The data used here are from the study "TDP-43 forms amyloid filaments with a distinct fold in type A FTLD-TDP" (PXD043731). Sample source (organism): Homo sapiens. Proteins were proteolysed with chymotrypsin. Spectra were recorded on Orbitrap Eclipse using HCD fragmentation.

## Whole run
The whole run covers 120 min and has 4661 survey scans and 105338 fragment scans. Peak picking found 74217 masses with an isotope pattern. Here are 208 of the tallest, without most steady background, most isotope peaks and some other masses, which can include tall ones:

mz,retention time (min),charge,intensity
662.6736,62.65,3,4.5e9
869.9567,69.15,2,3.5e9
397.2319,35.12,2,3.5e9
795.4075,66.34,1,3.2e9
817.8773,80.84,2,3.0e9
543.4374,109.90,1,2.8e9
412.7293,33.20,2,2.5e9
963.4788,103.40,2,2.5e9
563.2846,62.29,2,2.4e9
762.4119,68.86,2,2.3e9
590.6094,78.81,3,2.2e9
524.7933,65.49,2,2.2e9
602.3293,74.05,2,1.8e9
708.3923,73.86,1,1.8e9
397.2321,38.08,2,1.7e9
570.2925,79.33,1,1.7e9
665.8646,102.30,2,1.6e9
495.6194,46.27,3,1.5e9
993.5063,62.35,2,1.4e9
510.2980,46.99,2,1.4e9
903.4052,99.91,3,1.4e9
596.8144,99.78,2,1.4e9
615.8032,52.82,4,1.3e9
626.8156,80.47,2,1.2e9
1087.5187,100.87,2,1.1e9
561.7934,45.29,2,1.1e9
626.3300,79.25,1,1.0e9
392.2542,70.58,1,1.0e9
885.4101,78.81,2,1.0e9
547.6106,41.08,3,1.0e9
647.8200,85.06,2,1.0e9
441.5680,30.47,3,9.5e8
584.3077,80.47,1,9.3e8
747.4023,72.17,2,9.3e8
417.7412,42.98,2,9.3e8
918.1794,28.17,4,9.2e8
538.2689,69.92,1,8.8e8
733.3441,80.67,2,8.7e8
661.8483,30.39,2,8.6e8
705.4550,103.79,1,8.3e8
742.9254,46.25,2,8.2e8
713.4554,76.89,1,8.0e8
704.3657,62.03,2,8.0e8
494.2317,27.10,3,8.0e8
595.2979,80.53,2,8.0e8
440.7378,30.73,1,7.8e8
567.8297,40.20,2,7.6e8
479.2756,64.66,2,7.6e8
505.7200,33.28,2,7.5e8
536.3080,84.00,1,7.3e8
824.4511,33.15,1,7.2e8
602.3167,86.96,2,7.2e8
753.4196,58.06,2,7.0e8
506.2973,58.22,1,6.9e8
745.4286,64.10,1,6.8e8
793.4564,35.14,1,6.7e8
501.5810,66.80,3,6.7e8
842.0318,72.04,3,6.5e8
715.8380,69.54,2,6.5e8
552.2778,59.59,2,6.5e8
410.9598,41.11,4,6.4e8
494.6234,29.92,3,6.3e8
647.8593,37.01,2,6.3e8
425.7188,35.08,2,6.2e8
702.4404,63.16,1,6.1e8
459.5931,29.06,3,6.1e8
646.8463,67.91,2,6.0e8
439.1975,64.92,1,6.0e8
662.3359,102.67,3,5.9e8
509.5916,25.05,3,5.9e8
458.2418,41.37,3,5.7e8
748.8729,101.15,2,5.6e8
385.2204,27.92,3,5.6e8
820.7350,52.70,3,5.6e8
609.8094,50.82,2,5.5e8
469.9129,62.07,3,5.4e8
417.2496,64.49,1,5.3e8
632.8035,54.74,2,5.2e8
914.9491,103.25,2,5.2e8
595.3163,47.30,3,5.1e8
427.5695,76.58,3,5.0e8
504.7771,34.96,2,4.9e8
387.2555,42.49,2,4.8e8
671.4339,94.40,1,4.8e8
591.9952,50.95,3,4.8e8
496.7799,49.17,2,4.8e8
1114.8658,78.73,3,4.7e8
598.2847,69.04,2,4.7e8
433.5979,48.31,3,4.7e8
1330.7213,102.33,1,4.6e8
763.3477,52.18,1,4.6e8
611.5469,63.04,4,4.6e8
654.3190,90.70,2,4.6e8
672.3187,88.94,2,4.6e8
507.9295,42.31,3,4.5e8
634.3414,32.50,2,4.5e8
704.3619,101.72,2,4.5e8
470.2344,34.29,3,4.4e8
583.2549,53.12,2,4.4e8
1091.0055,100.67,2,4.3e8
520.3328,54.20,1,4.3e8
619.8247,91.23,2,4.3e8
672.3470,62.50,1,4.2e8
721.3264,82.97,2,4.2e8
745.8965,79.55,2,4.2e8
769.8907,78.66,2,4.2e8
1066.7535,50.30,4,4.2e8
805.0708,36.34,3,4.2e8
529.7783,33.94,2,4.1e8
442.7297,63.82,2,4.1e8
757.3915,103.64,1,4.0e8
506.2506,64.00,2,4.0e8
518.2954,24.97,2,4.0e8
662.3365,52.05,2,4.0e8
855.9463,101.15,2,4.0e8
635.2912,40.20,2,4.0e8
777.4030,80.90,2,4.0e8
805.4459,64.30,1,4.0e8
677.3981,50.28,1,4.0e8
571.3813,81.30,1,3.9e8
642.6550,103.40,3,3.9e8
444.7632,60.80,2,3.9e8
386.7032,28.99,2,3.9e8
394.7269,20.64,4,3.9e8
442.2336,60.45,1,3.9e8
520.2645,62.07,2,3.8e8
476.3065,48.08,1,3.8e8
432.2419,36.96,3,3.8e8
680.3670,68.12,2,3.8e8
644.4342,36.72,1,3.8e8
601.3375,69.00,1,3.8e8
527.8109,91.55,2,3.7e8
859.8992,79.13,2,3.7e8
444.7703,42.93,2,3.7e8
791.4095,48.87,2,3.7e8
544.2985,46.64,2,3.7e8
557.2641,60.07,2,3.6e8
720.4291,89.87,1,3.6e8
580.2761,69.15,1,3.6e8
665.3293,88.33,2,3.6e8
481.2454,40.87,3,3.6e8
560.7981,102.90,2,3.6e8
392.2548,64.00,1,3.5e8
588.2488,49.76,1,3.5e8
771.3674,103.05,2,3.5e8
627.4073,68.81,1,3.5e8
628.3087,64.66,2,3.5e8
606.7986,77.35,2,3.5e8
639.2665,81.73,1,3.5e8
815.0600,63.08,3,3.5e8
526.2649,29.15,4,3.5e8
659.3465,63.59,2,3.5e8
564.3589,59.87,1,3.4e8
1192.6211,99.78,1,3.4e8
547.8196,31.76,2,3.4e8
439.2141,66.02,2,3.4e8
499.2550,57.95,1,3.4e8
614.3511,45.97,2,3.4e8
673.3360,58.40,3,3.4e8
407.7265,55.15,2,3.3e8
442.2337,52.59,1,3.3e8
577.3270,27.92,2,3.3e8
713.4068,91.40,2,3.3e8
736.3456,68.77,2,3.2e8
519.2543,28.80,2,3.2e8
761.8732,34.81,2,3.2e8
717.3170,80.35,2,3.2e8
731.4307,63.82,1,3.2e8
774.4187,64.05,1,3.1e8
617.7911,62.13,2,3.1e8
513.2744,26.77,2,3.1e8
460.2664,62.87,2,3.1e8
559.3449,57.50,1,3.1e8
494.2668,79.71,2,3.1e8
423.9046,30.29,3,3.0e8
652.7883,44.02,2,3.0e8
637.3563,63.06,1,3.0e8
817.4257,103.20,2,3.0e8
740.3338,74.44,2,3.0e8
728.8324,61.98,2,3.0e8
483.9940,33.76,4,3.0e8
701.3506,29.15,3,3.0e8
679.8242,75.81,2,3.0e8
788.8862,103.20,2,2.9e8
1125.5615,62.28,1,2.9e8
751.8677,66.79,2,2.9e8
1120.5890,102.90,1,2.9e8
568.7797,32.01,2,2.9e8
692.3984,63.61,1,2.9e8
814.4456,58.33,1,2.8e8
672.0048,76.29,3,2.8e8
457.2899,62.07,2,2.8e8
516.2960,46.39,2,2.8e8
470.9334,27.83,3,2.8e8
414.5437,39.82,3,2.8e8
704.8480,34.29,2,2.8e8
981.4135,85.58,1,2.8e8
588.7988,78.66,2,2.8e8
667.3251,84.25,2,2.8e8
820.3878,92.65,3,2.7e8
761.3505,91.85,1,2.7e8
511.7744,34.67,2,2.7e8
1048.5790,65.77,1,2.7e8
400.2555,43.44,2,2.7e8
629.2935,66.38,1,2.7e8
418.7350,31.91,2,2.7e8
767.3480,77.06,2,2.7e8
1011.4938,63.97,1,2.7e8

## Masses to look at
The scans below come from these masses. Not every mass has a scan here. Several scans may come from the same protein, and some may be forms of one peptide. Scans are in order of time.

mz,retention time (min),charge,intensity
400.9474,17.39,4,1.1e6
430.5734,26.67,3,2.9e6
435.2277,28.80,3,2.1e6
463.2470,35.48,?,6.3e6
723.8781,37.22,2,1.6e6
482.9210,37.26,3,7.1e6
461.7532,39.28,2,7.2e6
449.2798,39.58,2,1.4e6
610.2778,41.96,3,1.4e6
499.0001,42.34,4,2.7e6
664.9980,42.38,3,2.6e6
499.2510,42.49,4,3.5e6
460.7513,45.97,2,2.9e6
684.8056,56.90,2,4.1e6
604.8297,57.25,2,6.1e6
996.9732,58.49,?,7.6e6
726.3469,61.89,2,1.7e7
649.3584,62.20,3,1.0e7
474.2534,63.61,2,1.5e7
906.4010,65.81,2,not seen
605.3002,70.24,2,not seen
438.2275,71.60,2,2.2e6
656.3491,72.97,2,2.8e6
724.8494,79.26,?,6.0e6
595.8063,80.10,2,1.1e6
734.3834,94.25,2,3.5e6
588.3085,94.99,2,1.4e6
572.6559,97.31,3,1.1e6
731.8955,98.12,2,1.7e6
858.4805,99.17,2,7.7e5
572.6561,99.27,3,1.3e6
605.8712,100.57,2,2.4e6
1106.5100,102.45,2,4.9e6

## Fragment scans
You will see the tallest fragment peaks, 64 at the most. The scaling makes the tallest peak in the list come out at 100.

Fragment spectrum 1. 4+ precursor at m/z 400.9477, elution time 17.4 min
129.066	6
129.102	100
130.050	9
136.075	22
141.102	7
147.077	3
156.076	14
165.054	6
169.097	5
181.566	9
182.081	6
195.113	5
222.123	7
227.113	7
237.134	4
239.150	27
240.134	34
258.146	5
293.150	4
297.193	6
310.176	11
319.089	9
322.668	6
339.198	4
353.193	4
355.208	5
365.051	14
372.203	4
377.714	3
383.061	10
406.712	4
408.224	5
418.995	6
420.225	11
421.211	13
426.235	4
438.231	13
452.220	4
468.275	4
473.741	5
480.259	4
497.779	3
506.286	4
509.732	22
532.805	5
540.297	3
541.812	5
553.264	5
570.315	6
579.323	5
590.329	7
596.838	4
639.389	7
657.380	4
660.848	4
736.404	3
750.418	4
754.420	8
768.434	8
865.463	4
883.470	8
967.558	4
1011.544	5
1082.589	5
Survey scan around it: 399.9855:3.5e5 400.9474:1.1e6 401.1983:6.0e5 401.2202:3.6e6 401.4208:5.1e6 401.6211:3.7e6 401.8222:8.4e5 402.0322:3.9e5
Peaks accounted for: 156.076: y1+ +H, 227.113: y2+ +A, 355.208: y3+ +K, 195.113: y5+++ +EV, 258.146: b4++, 322.668: b5++ +E, 372.203: b6++ +V, 452.220: b7++ +C(cam), 509.732: b8++ +D
Top candidate: ARMREVC(cam)DEVKAH (probable, 90%)
From: Serine hydroxymethyltransferase, mitochondrial (SHMT2, P34897)

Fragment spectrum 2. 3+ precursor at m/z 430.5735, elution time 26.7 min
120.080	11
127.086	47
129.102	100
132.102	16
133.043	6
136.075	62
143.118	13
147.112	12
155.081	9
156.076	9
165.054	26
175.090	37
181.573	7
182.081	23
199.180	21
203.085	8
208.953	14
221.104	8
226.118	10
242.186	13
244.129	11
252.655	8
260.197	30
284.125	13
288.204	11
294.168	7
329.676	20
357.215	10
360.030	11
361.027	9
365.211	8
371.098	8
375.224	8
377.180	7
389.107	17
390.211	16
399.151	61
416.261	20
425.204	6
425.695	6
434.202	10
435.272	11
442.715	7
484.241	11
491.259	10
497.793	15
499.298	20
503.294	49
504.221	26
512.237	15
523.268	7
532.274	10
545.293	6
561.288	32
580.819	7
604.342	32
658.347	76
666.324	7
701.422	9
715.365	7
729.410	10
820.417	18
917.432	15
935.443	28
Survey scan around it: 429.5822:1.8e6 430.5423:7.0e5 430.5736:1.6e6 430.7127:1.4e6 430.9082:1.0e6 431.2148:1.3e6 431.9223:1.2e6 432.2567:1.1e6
Peaks accounted for: 132.102: y1+ +L, 288.204: y2+ +R, 416.261: y3+ +Q, 503.294: y4+ +S, 604.342: y5+ +T, 820.417: y7+ +SE, 935.443: y8+ +D, 532.274: y9++ +K, 917.432: y8-H2O+, 523.268: y9-H2O++, 199.180: a2+
Top candidate: LLKDSETSQRL (secure, 99%)
From: Serine hydroxymethyltransferase, mitochondrial (SHMT2, P34897)

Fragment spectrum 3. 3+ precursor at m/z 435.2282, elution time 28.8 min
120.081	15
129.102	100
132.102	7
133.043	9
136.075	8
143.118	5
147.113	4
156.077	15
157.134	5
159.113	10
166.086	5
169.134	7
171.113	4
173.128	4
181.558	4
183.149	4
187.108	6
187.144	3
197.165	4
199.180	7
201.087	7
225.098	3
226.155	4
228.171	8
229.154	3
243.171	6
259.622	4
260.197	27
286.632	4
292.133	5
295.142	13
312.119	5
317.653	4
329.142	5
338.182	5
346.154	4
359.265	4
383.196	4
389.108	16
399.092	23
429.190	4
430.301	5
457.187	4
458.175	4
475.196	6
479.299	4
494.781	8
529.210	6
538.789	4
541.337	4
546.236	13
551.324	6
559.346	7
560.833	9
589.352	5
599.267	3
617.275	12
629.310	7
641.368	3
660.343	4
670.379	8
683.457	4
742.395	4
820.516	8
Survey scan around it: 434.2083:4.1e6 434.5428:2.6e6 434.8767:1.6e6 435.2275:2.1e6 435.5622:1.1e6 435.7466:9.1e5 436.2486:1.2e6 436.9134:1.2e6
Peaks accounted for: 132.102: y1+ +L, 260.197: y2+ +K, 359.265: y3+ +V, 430.301: y4+ +A, 559.346: y5+ +E, 346.154: b3+ +C(cam)GK, 475.196: b4+ +E, 546.236: b5+ +A, 617.275: b6+ +A, 243.171: y2-NH3+, 541.337: y5-H2O+, 670.379: y6-NH3+, 457.187: b4-H2O+, 458.175: b4-NH3+, 529.210: b5-NH3+, 599.267: b6-H2O+, 133.043: a1+
Top candidate: C(cam)GKEAAQEAVKL (secure, 99%)
From: Heterogeneous nuclear ribonucleoprotein R (HNRNPR, O43390)

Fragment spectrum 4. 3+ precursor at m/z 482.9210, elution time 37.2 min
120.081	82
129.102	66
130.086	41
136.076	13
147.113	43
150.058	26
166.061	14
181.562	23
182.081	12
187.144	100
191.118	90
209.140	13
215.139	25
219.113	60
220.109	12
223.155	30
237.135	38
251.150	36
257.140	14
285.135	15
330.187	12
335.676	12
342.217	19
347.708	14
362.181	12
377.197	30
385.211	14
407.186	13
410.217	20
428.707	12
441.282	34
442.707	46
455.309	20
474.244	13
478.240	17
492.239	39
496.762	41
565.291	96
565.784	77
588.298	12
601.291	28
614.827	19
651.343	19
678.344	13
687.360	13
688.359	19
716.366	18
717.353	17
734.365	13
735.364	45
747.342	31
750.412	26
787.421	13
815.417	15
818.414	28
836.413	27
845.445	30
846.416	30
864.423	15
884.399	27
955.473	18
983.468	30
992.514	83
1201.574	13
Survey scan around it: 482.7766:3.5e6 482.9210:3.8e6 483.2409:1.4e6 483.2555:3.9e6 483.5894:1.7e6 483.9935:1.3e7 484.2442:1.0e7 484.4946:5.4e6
Peaks accounted for: 147.113: y1+ +K, 845.445: y8+, 992.514: y9+ +F, 496.762: y9++, 565.291: y10++ +H, 377.197: y10+++, 614.827: y11++ +V, 410.217: y11+++, 688.359: y12++ +F, 219.113: b2+ +AF, 1201.574: b11+, 601.291: b11++, 129.102: y1-H2O+, 130.086: y1-NH3+, 191.118: a2+, 120.081: F immonium
Top candidate: AFVHFEDRGAAVK (secure, 99%)
From: Heterogeneous nuclear ribonucleoprotein R (HNRNPR, O43390)

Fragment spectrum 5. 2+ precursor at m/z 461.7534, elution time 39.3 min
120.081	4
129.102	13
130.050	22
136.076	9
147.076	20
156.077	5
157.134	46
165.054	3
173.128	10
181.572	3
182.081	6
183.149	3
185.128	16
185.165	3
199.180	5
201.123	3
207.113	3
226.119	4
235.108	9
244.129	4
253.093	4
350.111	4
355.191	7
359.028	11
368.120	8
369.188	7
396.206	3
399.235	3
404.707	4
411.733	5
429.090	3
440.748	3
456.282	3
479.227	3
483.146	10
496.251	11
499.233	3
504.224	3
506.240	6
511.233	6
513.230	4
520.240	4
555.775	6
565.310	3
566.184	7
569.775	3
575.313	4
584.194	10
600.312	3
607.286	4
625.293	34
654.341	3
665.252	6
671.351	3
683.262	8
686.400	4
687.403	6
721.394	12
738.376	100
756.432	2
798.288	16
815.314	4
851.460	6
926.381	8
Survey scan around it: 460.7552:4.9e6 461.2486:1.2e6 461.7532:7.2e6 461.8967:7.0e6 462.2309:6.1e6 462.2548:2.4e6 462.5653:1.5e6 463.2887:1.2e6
Peaks accounted for: 182.081: y1+ +Y, 496.251: y4+ +RTG, 625.293: y5+ +E, 738.376: y6+ +L, 851.460: y7+ +L, 185.128: b2+ +AL, 479.227: y4-NH3+, 607.286: y5-H2O+, 157.134: a2+, 399.235: int. LER, 136.076: Y immonium
Top candidate: ALLERTGY (secure, 99%)
From: Heterogeneous nuclear ribonucleoprotein R (HNRNPR, O43390) (or a close relative)

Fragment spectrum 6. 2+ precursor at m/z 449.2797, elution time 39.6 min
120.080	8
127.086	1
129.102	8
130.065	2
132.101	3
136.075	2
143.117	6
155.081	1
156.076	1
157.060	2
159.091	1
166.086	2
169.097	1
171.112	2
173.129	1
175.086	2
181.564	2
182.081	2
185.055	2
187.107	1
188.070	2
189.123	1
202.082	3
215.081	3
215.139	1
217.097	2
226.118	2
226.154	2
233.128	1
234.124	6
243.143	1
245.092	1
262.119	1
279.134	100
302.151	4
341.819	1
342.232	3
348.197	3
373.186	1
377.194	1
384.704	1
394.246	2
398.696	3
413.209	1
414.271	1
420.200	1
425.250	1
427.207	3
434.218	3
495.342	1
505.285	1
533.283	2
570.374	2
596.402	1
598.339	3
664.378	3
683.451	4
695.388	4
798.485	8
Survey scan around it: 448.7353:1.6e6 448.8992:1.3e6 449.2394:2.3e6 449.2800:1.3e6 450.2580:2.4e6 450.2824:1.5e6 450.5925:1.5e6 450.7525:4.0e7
Peaks accounted for: 132.101: y1+ +L, 189.123: y2+ +G, 414.271: y4+ +PK, 570.374: y5+ +R, 683.451: y6+ +L, 342.232: y6++, 798.485: y7+ +D, 171.112: y2-H2O+, 187.107: a2+
Top candidate: VDLRPKGL (probable, 90%)
From: Serine hydroxymethyltransferase, mitochondrial (SHMT2, P34897)

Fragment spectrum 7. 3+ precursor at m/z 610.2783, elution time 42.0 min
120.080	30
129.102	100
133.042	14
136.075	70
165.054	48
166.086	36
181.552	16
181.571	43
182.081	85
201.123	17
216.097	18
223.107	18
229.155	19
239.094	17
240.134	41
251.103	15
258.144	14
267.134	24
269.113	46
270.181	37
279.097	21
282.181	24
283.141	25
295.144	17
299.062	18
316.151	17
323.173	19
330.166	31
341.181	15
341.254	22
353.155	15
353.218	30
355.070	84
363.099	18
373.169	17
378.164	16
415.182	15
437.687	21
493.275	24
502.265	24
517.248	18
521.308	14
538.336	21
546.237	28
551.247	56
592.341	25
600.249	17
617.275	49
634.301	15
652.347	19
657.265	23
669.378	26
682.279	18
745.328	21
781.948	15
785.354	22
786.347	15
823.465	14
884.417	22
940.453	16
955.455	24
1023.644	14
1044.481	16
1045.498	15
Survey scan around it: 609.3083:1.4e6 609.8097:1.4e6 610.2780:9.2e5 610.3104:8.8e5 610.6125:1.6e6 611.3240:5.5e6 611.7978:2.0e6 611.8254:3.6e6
Against scan 3, this peptide measures about 525.15 Da heavier. Shared peaks include that scan's b5+ and b6+. Moved by the same mass: scan 3's y1+ to 657.265 (y5+ here), y2+ to 785.354 (y6+ here), y3+ to 884.417 (y7+ here), y4+ to 955.455 (y8+ here).
Peaks accounted for: 182.081: y1+ +Y, 269.113: y2+ +S, 657.265: y5+ +LC(cam)D, 785.354: y6+ +K, 884.417: y7+ +V, 955.455: y8+ +A, 546.237: b5+, 617.275: b6+ +A, 745.328: b7+ +Q, 373.169: b7++, 437.687: b8++ +E, 1044.481: b10+ +AV, 251.103: y2-H2O+, 600.249: b6-NH3+, 133.042: a1+, 341.254: int. VKL, 363.099: int. C(cam)DS, 517.248: int. KLC(cam)D, 136.075: Y immonium
Top candidate: C(cam)GKEAAQEAVKLC(cam)DSY (secure, 99%)
From: Heterogeneous nuclear ribonucleoprotein R (HNRNPR, O43390)

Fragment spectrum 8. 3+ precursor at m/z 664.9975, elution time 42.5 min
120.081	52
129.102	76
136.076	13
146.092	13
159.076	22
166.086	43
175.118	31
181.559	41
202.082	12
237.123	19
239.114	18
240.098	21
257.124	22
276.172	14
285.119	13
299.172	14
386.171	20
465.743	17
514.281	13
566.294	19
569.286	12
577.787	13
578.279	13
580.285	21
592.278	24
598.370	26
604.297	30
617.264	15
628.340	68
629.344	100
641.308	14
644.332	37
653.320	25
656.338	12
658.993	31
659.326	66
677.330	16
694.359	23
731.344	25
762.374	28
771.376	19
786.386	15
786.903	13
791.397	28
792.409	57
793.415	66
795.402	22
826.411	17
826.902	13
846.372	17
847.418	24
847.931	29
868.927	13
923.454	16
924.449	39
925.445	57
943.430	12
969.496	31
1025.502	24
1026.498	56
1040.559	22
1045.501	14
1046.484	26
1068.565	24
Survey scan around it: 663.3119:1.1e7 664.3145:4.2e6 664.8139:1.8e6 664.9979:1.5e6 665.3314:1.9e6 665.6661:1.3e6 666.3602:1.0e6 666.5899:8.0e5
Peaks accounted for: 166.086: y1+ +F, 237.123: y2+ +A, 566.294: y5+ +NKS, 694.359: y6+ +Q, 793.415: y7+ +V, 465.743: y8++ +H, 731.344: y13++, 795.402: y14++ +K, 868.927: y15++ +F, 257.124: b2+ +QQ, 771.376: b13++, 677.330: y6-NH3+, 786.386: y14-H2O++, 924.449: y16-NH3++, 239.114: b2-H2O+, 240.098: b2-NH3+, 514.281: b4-H2O+, 846.372: b7-NH3+, 1045.501: b9-H2O+, 1046.484: b9-NH3+, 592.278: b10-NH3++, 641.308: b11-H2O++, 762.374: b13-H2O++, 826.411: b14-H2O++, 826.902: b14-NH3++, 658.993: p-H2O+++, 659.326: p-NH3+++, 159.076: int. SA, 276.172: int. FK, 120.081: F immonium
Top candidate: QQFKESDLSHVQNKSAF (secure, 99%)
From: Heterogeneous nuclear ribonucleoprotein R (HNRNPR, O43390)

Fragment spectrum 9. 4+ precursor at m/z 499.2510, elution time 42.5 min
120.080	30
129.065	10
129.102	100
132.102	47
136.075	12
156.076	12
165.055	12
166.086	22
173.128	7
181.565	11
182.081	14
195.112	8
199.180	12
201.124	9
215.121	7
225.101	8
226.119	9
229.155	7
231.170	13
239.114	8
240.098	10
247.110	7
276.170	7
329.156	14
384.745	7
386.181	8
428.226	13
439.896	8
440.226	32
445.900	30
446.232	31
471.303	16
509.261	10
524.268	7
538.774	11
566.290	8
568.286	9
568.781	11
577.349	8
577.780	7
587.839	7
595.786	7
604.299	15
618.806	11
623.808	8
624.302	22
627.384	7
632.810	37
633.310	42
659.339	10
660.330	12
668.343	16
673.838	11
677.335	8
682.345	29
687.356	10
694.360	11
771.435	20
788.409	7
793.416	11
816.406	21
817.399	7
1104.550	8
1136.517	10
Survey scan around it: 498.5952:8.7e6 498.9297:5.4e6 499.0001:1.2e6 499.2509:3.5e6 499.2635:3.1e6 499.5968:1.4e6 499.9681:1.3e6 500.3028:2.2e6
Peaks accounted for: 166.086: y1+ +F, 566.290: y5+, 694.360: y6+ +Q, 793.416: y7+ +V, 509.261: y9++ +SH, 677.335: y6-NH3+, 239.114: b2-H2O+, 240.098: b2-NH3+, 386.181: b3-H2O+, 120.080: F immonium
Top candidate: QQFKESDLSHVQNKSAF via the M+1 peak (probable, 90%)
From: Heterogeneous nuclear ribonucleoprotein R (HNRNPR, O43390)

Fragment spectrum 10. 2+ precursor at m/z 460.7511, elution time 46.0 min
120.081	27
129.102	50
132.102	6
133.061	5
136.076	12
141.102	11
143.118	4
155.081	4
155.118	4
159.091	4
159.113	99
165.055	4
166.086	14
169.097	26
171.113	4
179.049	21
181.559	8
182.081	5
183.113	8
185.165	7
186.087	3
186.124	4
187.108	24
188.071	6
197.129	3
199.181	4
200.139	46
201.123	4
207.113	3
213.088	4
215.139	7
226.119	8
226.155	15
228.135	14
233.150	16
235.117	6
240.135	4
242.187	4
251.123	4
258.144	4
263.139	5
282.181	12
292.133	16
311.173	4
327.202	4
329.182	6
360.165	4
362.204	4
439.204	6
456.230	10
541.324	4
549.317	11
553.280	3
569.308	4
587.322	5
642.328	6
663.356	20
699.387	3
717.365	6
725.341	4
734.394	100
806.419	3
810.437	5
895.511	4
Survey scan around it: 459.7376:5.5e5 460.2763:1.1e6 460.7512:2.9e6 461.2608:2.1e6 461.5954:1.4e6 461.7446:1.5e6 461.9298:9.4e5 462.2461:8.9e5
Peaks accounted for: 166.086: y1+ +F, 549.317: y4+ +NRL, 663.356: y5+ +N, 734.394: y6+ +A, 187.108: b2+ +SV, 258.144: b3+ +A, 642.328: b6+ +NNR, 717.365: y6-NH3+, 169.097: b2-H2O+, 240.135: b3-H2O+, 159.113: a2+, 143.118: int. VA-CO, 171.113: int. VA, 186.087: int. AN, 456.230: int. ANNR, 120.081: F immonium
Top candidate: SVANNRLF (secure, 99%)
From: Heterogeneous nuclear ribonucleoprotein R (HNRNPR, O43390) (or a close relative)

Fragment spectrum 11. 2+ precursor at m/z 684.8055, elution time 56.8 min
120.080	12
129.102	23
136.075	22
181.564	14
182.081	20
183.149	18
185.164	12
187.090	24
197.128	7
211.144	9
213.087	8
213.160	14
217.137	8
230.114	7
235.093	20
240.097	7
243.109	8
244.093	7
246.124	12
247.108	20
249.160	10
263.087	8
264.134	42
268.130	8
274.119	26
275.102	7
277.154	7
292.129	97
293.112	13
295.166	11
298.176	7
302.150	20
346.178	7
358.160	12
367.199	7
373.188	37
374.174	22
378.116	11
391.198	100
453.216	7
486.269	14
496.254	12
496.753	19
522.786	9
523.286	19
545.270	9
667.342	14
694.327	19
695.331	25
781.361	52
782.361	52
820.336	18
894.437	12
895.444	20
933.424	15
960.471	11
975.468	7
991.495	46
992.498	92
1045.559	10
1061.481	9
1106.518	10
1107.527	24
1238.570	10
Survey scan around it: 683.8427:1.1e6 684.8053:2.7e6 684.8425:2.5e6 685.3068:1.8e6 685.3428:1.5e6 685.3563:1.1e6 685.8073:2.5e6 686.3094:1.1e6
Peaks accounted for: 182.081: y1+ +Y, 694.327: y6+, 781.361: y7+ +S, 894.437: y8+ +L, 991.495: y9+ +P, 496.254: y9++, 1106.518: y10+ +D, 263.087: b2+ +MM, 378.116: b3+ +D, 235.093: a2+, 136.075: Y immonium, 782.361: y7+ isotope
Top candidate: MMDPLSGQNRGY (secure, 99%)
From: Heterogeneous nuclear ribonucleoprotein R (HNRNPR, O43390)

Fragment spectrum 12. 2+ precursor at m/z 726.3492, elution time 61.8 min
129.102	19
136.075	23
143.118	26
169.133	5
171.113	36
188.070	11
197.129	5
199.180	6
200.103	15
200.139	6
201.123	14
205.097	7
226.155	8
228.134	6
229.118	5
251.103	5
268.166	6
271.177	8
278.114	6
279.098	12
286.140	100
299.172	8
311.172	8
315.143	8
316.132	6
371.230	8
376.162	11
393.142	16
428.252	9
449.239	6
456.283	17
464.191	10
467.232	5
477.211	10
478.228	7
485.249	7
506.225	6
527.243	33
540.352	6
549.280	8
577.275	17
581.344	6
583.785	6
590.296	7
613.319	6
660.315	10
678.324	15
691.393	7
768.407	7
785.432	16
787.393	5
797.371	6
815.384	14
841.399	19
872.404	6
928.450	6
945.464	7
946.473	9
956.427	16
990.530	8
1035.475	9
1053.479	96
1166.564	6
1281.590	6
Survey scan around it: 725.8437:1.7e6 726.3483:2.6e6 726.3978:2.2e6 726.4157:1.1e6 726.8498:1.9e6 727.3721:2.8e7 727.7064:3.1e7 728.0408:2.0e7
Peaks accounted for: 376.162: y3+ +HGY, 477.211: y4+ +T, 590.296: y5+ +L, 841.399: y8+ +GGH, 956.427: y9+ +D, 1053.479: y10+ +P, 527.243: y10++, 1166.564: y11+ +L, 583.785: y11++, 1281.590: y12+ +D, 171.113: b2+ +GL, 286.140: b3+ +D, 1035.475: y10-H2O+, 143.118: a2+, 201.123: int. LD-CO, 229.118: int. LD, 464.191: int. PDGGH, 577.275: int. PDGGHL, 136.075: Y immonium
Top candidate: GLDLPDGGHLTHGY (secure, 99%)
From: Serine hydroxymethyltransferase, mitochondrial (SHMT2, P34897)

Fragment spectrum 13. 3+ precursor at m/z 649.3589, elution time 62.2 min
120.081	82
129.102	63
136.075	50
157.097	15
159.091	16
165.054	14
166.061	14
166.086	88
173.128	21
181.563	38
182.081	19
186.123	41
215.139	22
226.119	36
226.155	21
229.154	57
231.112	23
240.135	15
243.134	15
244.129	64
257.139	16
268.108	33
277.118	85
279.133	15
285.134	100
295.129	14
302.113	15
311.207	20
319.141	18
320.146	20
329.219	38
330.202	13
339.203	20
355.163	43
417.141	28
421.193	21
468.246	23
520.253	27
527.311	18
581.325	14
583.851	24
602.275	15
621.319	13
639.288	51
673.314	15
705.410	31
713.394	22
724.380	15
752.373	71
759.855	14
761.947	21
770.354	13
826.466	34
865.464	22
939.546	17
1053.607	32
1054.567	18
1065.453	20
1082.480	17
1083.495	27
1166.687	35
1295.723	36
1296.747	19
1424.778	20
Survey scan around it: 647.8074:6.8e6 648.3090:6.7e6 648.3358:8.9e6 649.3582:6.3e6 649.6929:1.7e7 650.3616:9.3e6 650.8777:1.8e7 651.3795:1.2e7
Peaks accounted for: 166.086: y1+ +F, 295.129: y2+ +E, 157.097: b2+ +VG, 244.129: b3+ +S, 705.410: b13++, 761.947: b14++ +L, 826.466: b15++ +E, 277.118: y2-H2O+, 226.119: b3-H2O+, 339.203: b4-H2O+, 129.102: a2+, 120.081: F immonium
Top candidate: VGSIPKNKTKENILEEF (probable, 90%)
From: Heterogeneous nuclear ribonucleoprotein R (HNRNPR, O43390)

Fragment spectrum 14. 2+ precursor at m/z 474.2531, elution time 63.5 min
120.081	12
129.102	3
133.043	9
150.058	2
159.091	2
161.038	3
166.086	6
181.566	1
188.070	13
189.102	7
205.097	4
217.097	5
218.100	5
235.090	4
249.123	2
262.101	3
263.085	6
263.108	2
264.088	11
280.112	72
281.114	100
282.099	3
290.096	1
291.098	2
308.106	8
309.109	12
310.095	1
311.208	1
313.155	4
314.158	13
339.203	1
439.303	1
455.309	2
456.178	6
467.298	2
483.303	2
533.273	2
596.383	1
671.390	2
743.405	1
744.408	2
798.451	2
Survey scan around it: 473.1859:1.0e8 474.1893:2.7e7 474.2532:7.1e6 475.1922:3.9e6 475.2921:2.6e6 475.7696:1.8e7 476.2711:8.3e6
Peaks accounted for: 205.097: y1+ +W, 671.390: y6+, 533.273: b5+, 743.405: b7+ +PI, 249.123: a2+, 120.081: F immonium, 159.091: W immonium
Top candidate: FEKAGPIW (probable, 90%)
From: Heterogeneous nuclear ribonucleoprotein R (HNRNPR, O43390) (or a close relative)

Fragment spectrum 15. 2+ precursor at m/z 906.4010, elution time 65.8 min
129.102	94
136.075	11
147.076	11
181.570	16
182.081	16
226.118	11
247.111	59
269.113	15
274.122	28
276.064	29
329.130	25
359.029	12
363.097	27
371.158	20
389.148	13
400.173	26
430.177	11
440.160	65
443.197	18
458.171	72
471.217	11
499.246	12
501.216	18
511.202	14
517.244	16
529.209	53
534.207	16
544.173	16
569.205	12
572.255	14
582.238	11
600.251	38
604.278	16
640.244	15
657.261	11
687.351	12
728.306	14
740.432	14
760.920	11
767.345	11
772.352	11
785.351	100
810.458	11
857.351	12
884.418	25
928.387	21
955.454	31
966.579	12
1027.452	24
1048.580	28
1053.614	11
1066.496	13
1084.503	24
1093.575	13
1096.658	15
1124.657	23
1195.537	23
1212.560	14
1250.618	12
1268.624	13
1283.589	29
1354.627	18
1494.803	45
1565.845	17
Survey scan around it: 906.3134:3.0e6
Compared with scan 7, this peptide measures about 17.03 Da lighter. The peaks in common include that scan's y1+, y2+, y5+, y6+, y7+ and y8+. Moved by the same mass: scan 7's b5+ to 529.209, b6+ to 600.251, b7+ to 728.306, b10+ to 1027.452.
Peaks accounted for: 182.081: y1+ +Y, 269.113: y2+ +S, 544.173: y4+ +C(cam)D, 657.261: y5+ +L, 785.351: y6+ +K, 884.418: y7+ +V, 955.454: y8+ +A, 1084.503: y9+ +E, 1212.560: y10+ +Q, 1283.589: y11+ +A, 1354.627: y12+ +A, 329.130: b3+ +C(pyrocam)GK, 458.171: b4+ +E, 529.209: b5+ +A, 600.251: b6+ +A, 728.306: b7+ +Q, 857.351: b8+ +E, 928.387: b9+ +A, 1027.452: b10+ +V, 1268.624: b12+ +KL, 772.352: b14++ +C(cam)D, 767.345: y6-H2O+, 1066.496: y9-H2O+, 1195.537: y10-NH3+, 440.160: b4-H2O+, 511.202: b5-H2O+, 582.238: b6-H2O+, 1250.618: b12-H2O+, 430.177: a4+, 501.216: a5+, 572.255: a6+, 274.122: int. LC(cam), 276.064: int. C(cam)D, 363.097: int. C(cam)DS, 389.148: int. LC(cam)D, 517.244: int. KLC(cam)D, 136.075: Y immonium
Top candidate: C(pyrocam)GKEAAQEAVKLC(cam)DSY (favoured, 70%)
From: Heterogeneous nuclear ribonucleoprotein R (HNRNPR, O43390), if the peptide is right

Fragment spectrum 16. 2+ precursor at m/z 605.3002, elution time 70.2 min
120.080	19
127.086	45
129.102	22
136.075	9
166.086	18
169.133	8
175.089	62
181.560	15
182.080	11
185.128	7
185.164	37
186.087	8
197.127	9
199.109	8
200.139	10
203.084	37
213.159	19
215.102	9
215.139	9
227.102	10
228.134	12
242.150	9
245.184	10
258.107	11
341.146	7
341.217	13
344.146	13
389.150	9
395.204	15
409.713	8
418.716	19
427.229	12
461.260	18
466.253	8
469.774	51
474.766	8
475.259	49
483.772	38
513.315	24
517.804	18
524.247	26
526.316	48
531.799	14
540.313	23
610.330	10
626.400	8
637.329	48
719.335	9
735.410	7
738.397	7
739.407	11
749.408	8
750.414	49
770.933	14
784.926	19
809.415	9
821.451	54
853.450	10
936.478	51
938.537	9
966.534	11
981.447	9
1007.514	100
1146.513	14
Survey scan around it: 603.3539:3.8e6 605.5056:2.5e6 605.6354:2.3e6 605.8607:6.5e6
Peaks accounted for: 182.080: y1+ +Y, 395.204: y3+ +RG, 524.247: y4+ +E, 637.329: y5+ +L, 750.414: y6+ +L, 821.451: y7+ +A, 936.478: y8+ +D, 1007.514: y9+ +A, 203.084: b2+ +AM, 389.150: b4+ +AD, 175.089: a2+, 258.107: int. ADA, 136.075: Y immonium
Top candidate: AMADALLERGY (secure, 99%)
From: Serine hydroxymethyltransferase, mitochondrial (SHMT2, P34897)

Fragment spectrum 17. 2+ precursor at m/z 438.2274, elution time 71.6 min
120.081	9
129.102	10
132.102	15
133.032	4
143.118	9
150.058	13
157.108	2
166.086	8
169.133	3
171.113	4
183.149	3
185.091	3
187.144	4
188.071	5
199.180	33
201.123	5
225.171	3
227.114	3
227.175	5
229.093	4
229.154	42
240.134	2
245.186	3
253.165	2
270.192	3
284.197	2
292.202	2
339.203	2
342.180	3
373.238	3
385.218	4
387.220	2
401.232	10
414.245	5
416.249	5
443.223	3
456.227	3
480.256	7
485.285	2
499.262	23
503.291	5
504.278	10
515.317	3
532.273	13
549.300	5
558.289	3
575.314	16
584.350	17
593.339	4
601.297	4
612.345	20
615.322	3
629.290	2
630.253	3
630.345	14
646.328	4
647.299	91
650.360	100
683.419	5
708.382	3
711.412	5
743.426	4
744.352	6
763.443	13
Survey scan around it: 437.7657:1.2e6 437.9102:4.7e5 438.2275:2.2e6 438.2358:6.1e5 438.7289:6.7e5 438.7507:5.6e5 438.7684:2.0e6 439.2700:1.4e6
Peaks accounted for: 132.102: y1+ +L, 229.154: y2+ +P, 270.192: b2+ +RL, 401.232: b3+ +M, 532.273: b4+ +M, 647.299: b5+ +D, 744.352: b6+ +P, 253.165: b2-NH3+, 629.290: b5-H2O+, 373.238: a3+, 504.278: a4+
Top candidate: RLMMDPL (secure, 98%)
From: Heterogeneous nuclear ribonucleoprotein R (HNRNPR, O43390) (or a close relative)

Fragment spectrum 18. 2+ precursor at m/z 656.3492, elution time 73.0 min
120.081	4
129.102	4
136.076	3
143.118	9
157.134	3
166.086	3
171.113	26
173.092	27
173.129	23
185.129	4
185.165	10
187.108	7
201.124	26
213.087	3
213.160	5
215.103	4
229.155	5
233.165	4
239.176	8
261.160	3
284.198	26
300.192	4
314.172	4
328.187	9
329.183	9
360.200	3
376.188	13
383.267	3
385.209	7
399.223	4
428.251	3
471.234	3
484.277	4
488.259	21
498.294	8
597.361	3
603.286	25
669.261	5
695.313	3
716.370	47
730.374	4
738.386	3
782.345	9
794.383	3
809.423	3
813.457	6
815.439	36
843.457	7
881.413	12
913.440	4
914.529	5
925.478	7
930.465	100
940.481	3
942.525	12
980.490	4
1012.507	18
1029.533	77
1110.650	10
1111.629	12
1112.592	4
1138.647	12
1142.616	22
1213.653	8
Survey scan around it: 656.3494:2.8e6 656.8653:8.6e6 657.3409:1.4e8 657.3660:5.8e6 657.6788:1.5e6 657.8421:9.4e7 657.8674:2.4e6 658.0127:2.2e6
Peaks accounted for: 925.478: y9+, 1012.507: y10+ +S, 201.124: b2+ +SL, 300.192: b3+ +V, 213.160: y2-H2O+, 173.129: a2+
Top candidate: SLVSGGTDNHLVL (probable, 90%)
From: Serine hydroxymethyltransferase, mitochondrial (SHMT2, P34897)

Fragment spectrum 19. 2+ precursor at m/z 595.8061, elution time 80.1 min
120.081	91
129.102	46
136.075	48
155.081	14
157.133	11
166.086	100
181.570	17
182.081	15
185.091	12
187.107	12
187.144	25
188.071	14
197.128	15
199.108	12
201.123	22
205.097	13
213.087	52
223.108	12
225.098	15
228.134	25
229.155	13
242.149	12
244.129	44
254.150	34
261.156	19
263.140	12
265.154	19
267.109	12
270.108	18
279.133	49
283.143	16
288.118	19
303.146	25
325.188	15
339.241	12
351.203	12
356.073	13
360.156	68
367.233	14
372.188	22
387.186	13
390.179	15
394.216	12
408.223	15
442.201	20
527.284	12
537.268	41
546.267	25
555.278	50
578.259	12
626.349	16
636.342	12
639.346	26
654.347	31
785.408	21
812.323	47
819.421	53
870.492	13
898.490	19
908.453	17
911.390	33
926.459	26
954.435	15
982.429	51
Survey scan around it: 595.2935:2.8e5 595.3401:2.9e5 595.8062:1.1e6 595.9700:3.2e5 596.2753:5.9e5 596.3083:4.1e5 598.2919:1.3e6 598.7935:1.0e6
Peaks accounted for: 166.086: y1+ +F, 265.154: y2+ +V, 819.421: y8+, 244.129: b3+ +SGV, 372.188: b4+ +Q, 639.346: b7+ +PGI, 926.459: b10+ +GTE, 908.453: b10-H2O+, 228.134: int. GIG, 270.108: int. GTE-H2O, 288.118: int. GTE, 325.188: int. VQP, 387.186: int. GTEV, 555.278: int. PGIGTE, 120.081: F immonium
Top candidate: SGVQPGIGTEVF (probable, 90%)
From: Heterogeneous nuclear ribonucleoprotein R (HNRNPR, O43390)

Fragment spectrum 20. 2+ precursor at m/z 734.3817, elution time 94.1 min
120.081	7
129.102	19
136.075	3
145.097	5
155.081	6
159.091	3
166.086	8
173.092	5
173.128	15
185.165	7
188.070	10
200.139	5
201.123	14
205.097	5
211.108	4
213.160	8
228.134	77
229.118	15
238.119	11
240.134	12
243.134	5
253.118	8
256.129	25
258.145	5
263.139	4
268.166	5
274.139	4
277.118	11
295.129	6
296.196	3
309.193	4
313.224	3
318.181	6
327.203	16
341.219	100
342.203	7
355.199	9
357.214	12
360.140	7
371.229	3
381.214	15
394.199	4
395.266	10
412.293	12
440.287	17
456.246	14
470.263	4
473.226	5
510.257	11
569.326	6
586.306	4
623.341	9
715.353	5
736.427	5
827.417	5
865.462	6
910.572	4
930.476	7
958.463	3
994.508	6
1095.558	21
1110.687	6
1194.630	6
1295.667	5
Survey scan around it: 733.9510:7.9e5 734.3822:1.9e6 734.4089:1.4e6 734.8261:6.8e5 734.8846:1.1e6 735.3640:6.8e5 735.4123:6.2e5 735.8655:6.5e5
Peaks accounted for: 166.086: y1+ +F, 253.118: y2+ +S, 381.214: y3+ +K, 510.257: y4+ +E, 623.341: y5+ +L, 736.427: y6+ +I, 865.462: y7+ +E, 994.508: y8+ +E, 1095.558: y9+ +T, 1194.630: y10+ +V, 1295.667: y11+ +T, 173.092: b2+ +AT, 274.139: b3+ +T, 155.081: b2-H2O+, 256.129: b3-H2O+, 355.199: b4-H2O+, 456.246: b5-H2O+, 827.417: b8-H2O+, 145.097: a2+, 360.140: int. TEE, 371.229: int. LEK, 473.226: int. TEEI, 120.081: F immonium
Top candidate: ATTVTEEILEKSF (secure, 99%)
From: Heterogeneous nuclear ribonucleoprotein R (HNRNPR, O43390)

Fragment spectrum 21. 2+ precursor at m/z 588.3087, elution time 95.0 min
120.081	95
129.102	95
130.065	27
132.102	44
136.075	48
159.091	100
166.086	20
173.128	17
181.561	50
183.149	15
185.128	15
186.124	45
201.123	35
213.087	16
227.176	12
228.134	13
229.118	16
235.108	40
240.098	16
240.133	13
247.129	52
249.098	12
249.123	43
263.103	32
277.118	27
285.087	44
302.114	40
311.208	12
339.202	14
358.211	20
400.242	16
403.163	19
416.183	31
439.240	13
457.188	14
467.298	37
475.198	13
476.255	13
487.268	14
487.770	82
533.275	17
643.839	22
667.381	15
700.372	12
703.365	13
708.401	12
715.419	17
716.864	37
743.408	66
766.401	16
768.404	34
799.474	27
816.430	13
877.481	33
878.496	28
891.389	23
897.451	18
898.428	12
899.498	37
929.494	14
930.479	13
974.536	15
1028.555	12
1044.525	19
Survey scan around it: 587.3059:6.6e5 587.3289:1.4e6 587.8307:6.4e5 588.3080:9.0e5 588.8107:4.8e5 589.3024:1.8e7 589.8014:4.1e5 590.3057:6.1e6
Against scan 14, this peptide measures about 228.11 Da heavier. Shared peaks include that scan's b5+ and b7+. Moved by the same mass: that scan's y6+ to 899.498 (y8+ here).
Peaks accounted for: 132.102: y1+ +L, 247.129: y2+ +D, 700.372: y6+, 899.498: y8+ +KA, 1028.555: y9+ +E, 277.118: b2+ +FE, 476.255: b4+ +KA, 533.275: b5+ +G, 743.408: b7+ +PI, 929.494: b8+ +W, 1044.525: b9+ +D, 229.118: y2-H2O+, 249.123: a2+, 715.419: a7+, 339.202: int. AGPI, 120.081: F immonium, 159.091: W immonium
Top candidate: FEKAGPIWDL (secure, 99%)
From: Heterogeneous nuclear ribonucleoprotein R (HNRNPR, O43390) (or a close relative)

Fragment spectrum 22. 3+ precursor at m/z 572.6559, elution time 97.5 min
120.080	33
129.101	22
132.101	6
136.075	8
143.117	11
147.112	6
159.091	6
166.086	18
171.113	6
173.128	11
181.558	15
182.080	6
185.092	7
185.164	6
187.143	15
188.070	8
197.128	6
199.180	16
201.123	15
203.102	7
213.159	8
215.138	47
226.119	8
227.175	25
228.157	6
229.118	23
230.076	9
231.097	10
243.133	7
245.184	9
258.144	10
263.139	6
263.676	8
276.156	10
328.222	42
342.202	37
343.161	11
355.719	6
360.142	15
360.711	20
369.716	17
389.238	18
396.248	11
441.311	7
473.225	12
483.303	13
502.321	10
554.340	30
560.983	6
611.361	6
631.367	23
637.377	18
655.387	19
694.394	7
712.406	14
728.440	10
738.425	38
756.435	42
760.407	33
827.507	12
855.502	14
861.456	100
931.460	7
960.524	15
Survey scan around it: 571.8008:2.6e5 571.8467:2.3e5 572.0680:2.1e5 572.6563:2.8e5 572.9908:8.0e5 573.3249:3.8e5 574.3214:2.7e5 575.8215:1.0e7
Peaks accounted for: 147.112: y1+ +K, 276.156: y2+ +E, 389.238: y3+ +L, 502.321: y4+ +I, 631.367: y5+ +E, 760.407: y6+ +E, 861.456: y7+ +T, 960.524: y8+ +V, 483.303: b4+, 554.340: b5+ +A, 655.387: b6+ +T, 756.435: b7+ +T, 855.502: b8+ +V, 129.101: y1-H2O+, 258.144: y2-H2O+, 120.080: b2-NH3++, 637.377: b6-H2O+, 738.425: b7-H2O+, 369.716: b7-H2O++, 728.440: a7+, 827.507: a8+, 173.128: int. TV-CO, 185.092: int. TT-H2O, 199.180: int. IL-CO, 201.123: int. TV, 203.102: int. TT, 215.138: int. EI-CO, 227.175: int. IL, 231.097: int. TE, 243.133: int. EI, 360.142: int. TEE, 473.225: int. TEEI
Top candidate: VRNLATTVTEEILEK (secure, 99%)
From: Heterogeneous nuclear ribonucleoprotein R (HNRNPR, O43390)

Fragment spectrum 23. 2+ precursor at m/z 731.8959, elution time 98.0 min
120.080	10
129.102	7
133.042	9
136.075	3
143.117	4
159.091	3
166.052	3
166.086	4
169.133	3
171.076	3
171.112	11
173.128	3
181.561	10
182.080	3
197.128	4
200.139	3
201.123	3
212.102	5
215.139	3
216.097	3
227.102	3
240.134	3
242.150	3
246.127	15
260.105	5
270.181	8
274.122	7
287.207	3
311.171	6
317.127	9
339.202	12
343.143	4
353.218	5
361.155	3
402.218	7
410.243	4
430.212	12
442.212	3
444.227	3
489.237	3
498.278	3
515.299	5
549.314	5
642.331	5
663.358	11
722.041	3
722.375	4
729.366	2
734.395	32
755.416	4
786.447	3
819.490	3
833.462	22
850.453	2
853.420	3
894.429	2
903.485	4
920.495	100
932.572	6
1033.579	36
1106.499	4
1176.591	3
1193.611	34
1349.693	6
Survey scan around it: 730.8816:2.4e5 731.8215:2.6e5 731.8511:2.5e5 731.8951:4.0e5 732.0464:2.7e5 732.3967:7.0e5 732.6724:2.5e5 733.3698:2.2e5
Against scan 10, this peptide measures about 542.29 Da heavier. The peaks in common include scan 10's y1+, y4+, y5+ and y6+.
Peaks accounted for: 166.086: y1+ +F, 549.314: y4+ +NRL, 663.358: y5+ +N, 734.395: y6+ +A, 833.462: y7+ +V, 920.495: y8+ +S, 1033.579: y9+ +I, 1193.611: y10+ +C(cam), 1349.693: y12+ +GV, 171.112: b2+ +LG, 270.181: b3+ +V, 430.212: b4+ +C(cam), 1176.591: y10-NH3+, 143.117: a2+, 402.218: a4+, 173.128: int. IS-CO, 201.123: int. IS, 246.127: int. C(cam)I-CO, 260.105: int. VC(cam), 274.122: int. C(cam)I, 317.127: int. GVC(cam), 343.143: int. C(cam)IS-H2O, 361.155: int. C(cam)IS, 498.278: int. NNRL, 120.080: F immonium, 133.042: C(cam) immonium
Top candidate: LGVC(cam)ISVANNRLF (probable, 85%); alternatively IGVC(cam)ISVANNRLF (outside chance, 10%)
The I/L forms fit the peaks equally well.
From: Heterogeneous nuclear ribonucleoprotein R (HNRNPR, O43390) (or a close relative)

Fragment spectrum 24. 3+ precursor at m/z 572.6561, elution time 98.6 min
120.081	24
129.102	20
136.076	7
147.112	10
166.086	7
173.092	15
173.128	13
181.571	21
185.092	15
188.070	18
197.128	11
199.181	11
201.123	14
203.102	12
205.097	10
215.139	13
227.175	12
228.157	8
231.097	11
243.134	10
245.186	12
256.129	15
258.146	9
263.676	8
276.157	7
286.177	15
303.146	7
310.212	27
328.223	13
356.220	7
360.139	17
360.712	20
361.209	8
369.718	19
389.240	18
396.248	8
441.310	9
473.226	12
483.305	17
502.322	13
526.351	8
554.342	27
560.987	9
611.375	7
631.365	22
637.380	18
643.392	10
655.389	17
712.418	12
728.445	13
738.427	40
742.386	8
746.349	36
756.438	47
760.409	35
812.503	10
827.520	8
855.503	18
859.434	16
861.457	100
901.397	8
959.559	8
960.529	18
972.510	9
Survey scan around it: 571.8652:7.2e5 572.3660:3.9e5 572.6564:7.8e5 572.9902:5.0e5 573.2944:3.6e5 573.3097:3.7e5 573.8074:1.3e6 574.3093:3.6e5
Same precursor as scan 22. Recurring here: scan 22's y1+, y2+, y3+, y4+, y5+, y6+, y7+ and y8+.
Peaks accounted for: 147.112: y1+ +K, 276.157: y2+ +E, 389.240: y3+ +L, 502.322: y4+ +I, 631.365: y5+ +E, 760.409: y6+ +E, 861.457: y7+ +T, 960.529: y8+ +V, 483.305: b4+, 554.342: b5+ +A, 655.389: b6+ +T, 756.438: b7+ +T, 855.503: b8+ +V, 129.102: y1-H2O+, 258.146: y2-H2O+, 120.081: b2-NH3++, 637.380: b6-H2O+, 738.427: b7-H2O+, 369.718: b7-H2O++, 728.445: a7+, 173.092: int. AT, 173.128: int. TV-CO, 185.092: int. TT-H2O, 199.181: int. IL-CO, 201.123: int. TV, 203.102: int. TT, 215.139: int. EI-CO, 227.175: int. IL, 231.097: int. TE, 243.134: int. EI, 286.177: int. LAT, 356.220: int. EIL, 360.139: int. TEE, 473.226: int. TEEI
Top candidate: VRNLATTVTEEILEK (secure, 99%)
From: Heterogeneous nuclear ribonucleoprotein R (HNRNPR, O43390)

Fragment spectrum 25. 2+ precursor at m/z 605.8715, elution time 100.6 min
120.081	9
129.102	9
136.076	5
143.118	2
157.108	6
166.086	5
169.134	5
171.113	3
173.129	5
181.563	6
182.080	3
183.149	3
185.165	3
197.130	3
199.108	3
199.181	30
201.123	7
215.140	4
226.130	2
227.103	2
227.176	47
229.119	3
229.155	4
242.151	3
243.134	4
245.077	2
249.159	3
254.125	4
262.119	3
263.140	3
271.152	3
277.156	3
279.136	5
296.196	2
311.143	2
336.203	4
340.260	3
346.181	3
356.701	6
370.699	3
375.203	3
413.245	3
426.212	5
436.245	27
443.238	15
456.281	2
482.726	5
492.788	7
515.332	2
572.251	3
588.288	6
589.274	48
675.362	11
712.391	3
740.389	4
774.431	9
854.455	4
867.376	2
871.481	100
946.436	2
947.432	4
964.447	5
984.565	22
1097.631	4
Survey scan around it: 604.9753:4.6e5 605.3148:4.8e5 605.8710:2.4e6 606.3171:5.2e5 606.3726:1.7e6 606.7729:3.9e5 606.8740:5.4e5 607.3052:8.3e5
Peaks accounted for: 515.332: y4+, 675.362: y5+ +C(cam), 774.431: y6+ +V, 871.481: y7+ +P, 436.245: y7++, 984.565: y8+ +L, 492.788: y8++, 227.176: b2+ +IL, 340.260: b3+ +L, 854.455: y7-NH3+, 199.181: a2+, 169.134: int. PV-CO, 197.130: int. PV, 271.152: int. RN, 740.389: int. PVC(cam)RNL
Top candidate: ILLPVC(cam)RNLL (secure, 99%)
From: NADPH oxidase 1 (NOX1, Q9Y5S8) (or a close relative)

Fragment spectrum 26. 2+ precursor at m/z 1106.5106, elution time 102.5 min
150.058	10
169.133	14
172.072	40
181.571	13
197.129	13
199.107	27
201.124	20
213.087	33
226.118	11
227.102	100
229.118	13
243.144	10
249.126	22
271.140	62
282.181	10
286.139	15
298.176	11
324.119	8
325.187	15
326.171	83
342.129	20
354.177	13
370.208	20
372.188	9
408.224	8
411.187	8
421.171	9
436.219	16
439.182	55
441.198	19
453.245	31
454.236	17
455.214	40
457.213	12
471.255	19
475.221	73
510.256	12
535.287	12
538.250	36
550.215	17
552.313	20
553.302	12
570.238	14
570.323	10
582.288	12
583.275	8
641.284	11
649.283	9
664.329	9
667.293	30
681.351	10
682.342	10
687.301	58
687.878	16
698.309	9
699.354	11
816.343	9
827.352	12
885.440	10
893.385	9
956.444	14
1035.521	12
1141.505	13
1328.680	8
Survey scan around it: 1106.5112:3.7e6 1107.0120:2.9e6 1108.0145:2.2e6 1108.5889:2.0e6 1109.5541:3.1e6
Peaks accounted for: 150.058: y1+ +M, 249.126: y2+ +V, 475.221: y4+ +PE, 687.301: y6+ +PD, 816.343: y7+ +E, 1141.505: y10+ +PVE, 172.072: b2+ +GN, 271.140: b3+ +V, 370.208: b4+ +V, 471.255: b5+ +T, 570.323: b6+ +V, 885.440: b8+ +EW, 457.213: y4-H2O+, 453.245: b5-H2O+, 552.313: b6-H2O+, 553.302: b6-NH3+, 681.351: b7-H2O+, 682.342: b7-NH3+, 243.144: a3+, 324.119: int. EPD-H2O, 326.171: int. PVE, 342.129: int. EPD, 439.182: int. EPDP, 441.198: int. DPVE, 455.214: int. PVEE, 538.250: int. PDPEV, 667.293: int. PVEEPD
Top candidate: GNVVTVEWADPVEEPDPEVM (secure, 99%)
From: Heterogeneous nuclear ribonucleoprotein R (HNRNPR, O43390)

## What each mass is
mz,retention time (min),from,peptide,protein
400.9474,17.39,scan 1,ARMREVC(cam)DEVKAH,SHMT2
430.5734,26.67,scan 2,LLKDSETSQRL,SHMT2
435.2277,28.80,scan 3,C(cam)GKEAAQEAVKL,HNRNPR
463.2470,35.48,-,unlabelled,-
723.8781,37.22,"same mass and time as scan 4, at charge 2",AFVHFEDRGAAVK,HNRNPR
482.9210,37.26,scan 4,AFVHFEDRGAAVK,HNRNPR
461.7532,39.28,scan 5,ALLERTGY,HNRNPR (or a close relative)
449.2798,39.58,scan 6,VDLRPKGL,SHMT2
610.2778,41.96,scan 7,C(cam)GKEAAQEAVKLC(cam)DSY,HNRNPR
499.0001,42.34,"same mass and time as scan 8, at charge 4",QQFKESDLSHVQNKSAF,HNRNPR
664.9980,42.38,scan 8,QQFKESDLSHVQNKSAF,HNRNPR
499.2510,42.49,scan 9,QQFKESDLSHVQNKSAF via the M+1 peak,HNRNPR
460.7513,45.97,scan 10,SVANNRLF,HNRNPR (or a close relative)
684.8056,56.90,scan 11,MMDPLSGQNRGY,HNRNPR
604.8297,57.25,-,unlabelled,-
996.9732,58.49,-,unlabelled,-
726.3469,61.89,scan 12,GLDLPDGGHLTHGY,SHMT2
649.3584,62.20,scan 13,VGSIPKNKTKENILEEF,HNRNPR
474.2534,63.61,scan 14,FEKAGPIW,HNRNPR (or a close relative)
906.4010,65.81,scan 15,C(pyrocam)GKEAAQEAVKLC(cam)DSY (uncertain),"HNRNPR, if the peptide is right"
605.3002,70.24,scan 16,AMADALLERGY,SHMT2
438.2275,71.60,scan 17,RLMMDPL,HNRNPR (or a close relative)
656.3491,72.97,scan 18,SLVSGGTDNHLVL,SHMT2
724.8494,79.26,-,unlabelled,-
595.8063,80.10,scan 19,SGVQPGIGTEVF,HNRNPR
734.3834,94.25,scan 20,ATTVTEEILEKSF,HNRNPR
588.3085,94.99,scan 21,FEKAGPIWDL,HNRNPR (or a close relative)
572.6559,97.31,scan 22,VRNLATTVTEEILEK,HNRNPR
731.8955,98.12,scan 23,LGVC(cam)ISVANNRLF,HNRNPR (or a close relative)
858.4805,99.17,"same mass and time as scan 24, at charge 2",VRNLATTVTEEILEK,HNRNPR
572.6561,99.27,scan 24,VRNLATTVTEEILEK,HNRNPR
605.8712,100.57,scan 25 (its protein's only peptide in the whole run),ILLPVC(cam)RNLL,NOX1 (or a close relative) (rests on one peptide)
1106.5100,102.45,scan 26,GNVVTVEWADPVEEPDPEVM,HNRNPR

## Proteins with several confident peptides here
- Scans 1, 2, 6, 12, 16 and 18: 6 peptides of Serine hydroxymethyltransferase, mitochondrial (SHMT2, P34897). These scans cover residues 163-176, 235-247, 360-391 and 472-482 of its 504 residues.
- Scans 3, 4, 5, 7, 8, 9, 10, 11, 13, 14, 17, 19, 20, 21, 22, 23, 24 and 26: 16 peptides of Heterogeneous nuclear ribonucleoprotein R (HNRNPR, O43390). These scans cover residues 81-97, 129-136, 157-168, 185-208, 214-229, 237-266, 318-337, 345-361 and 377-389 of its 633 residues. 6 of the peptides could also come from a close relative. Scan 15 may belong here too.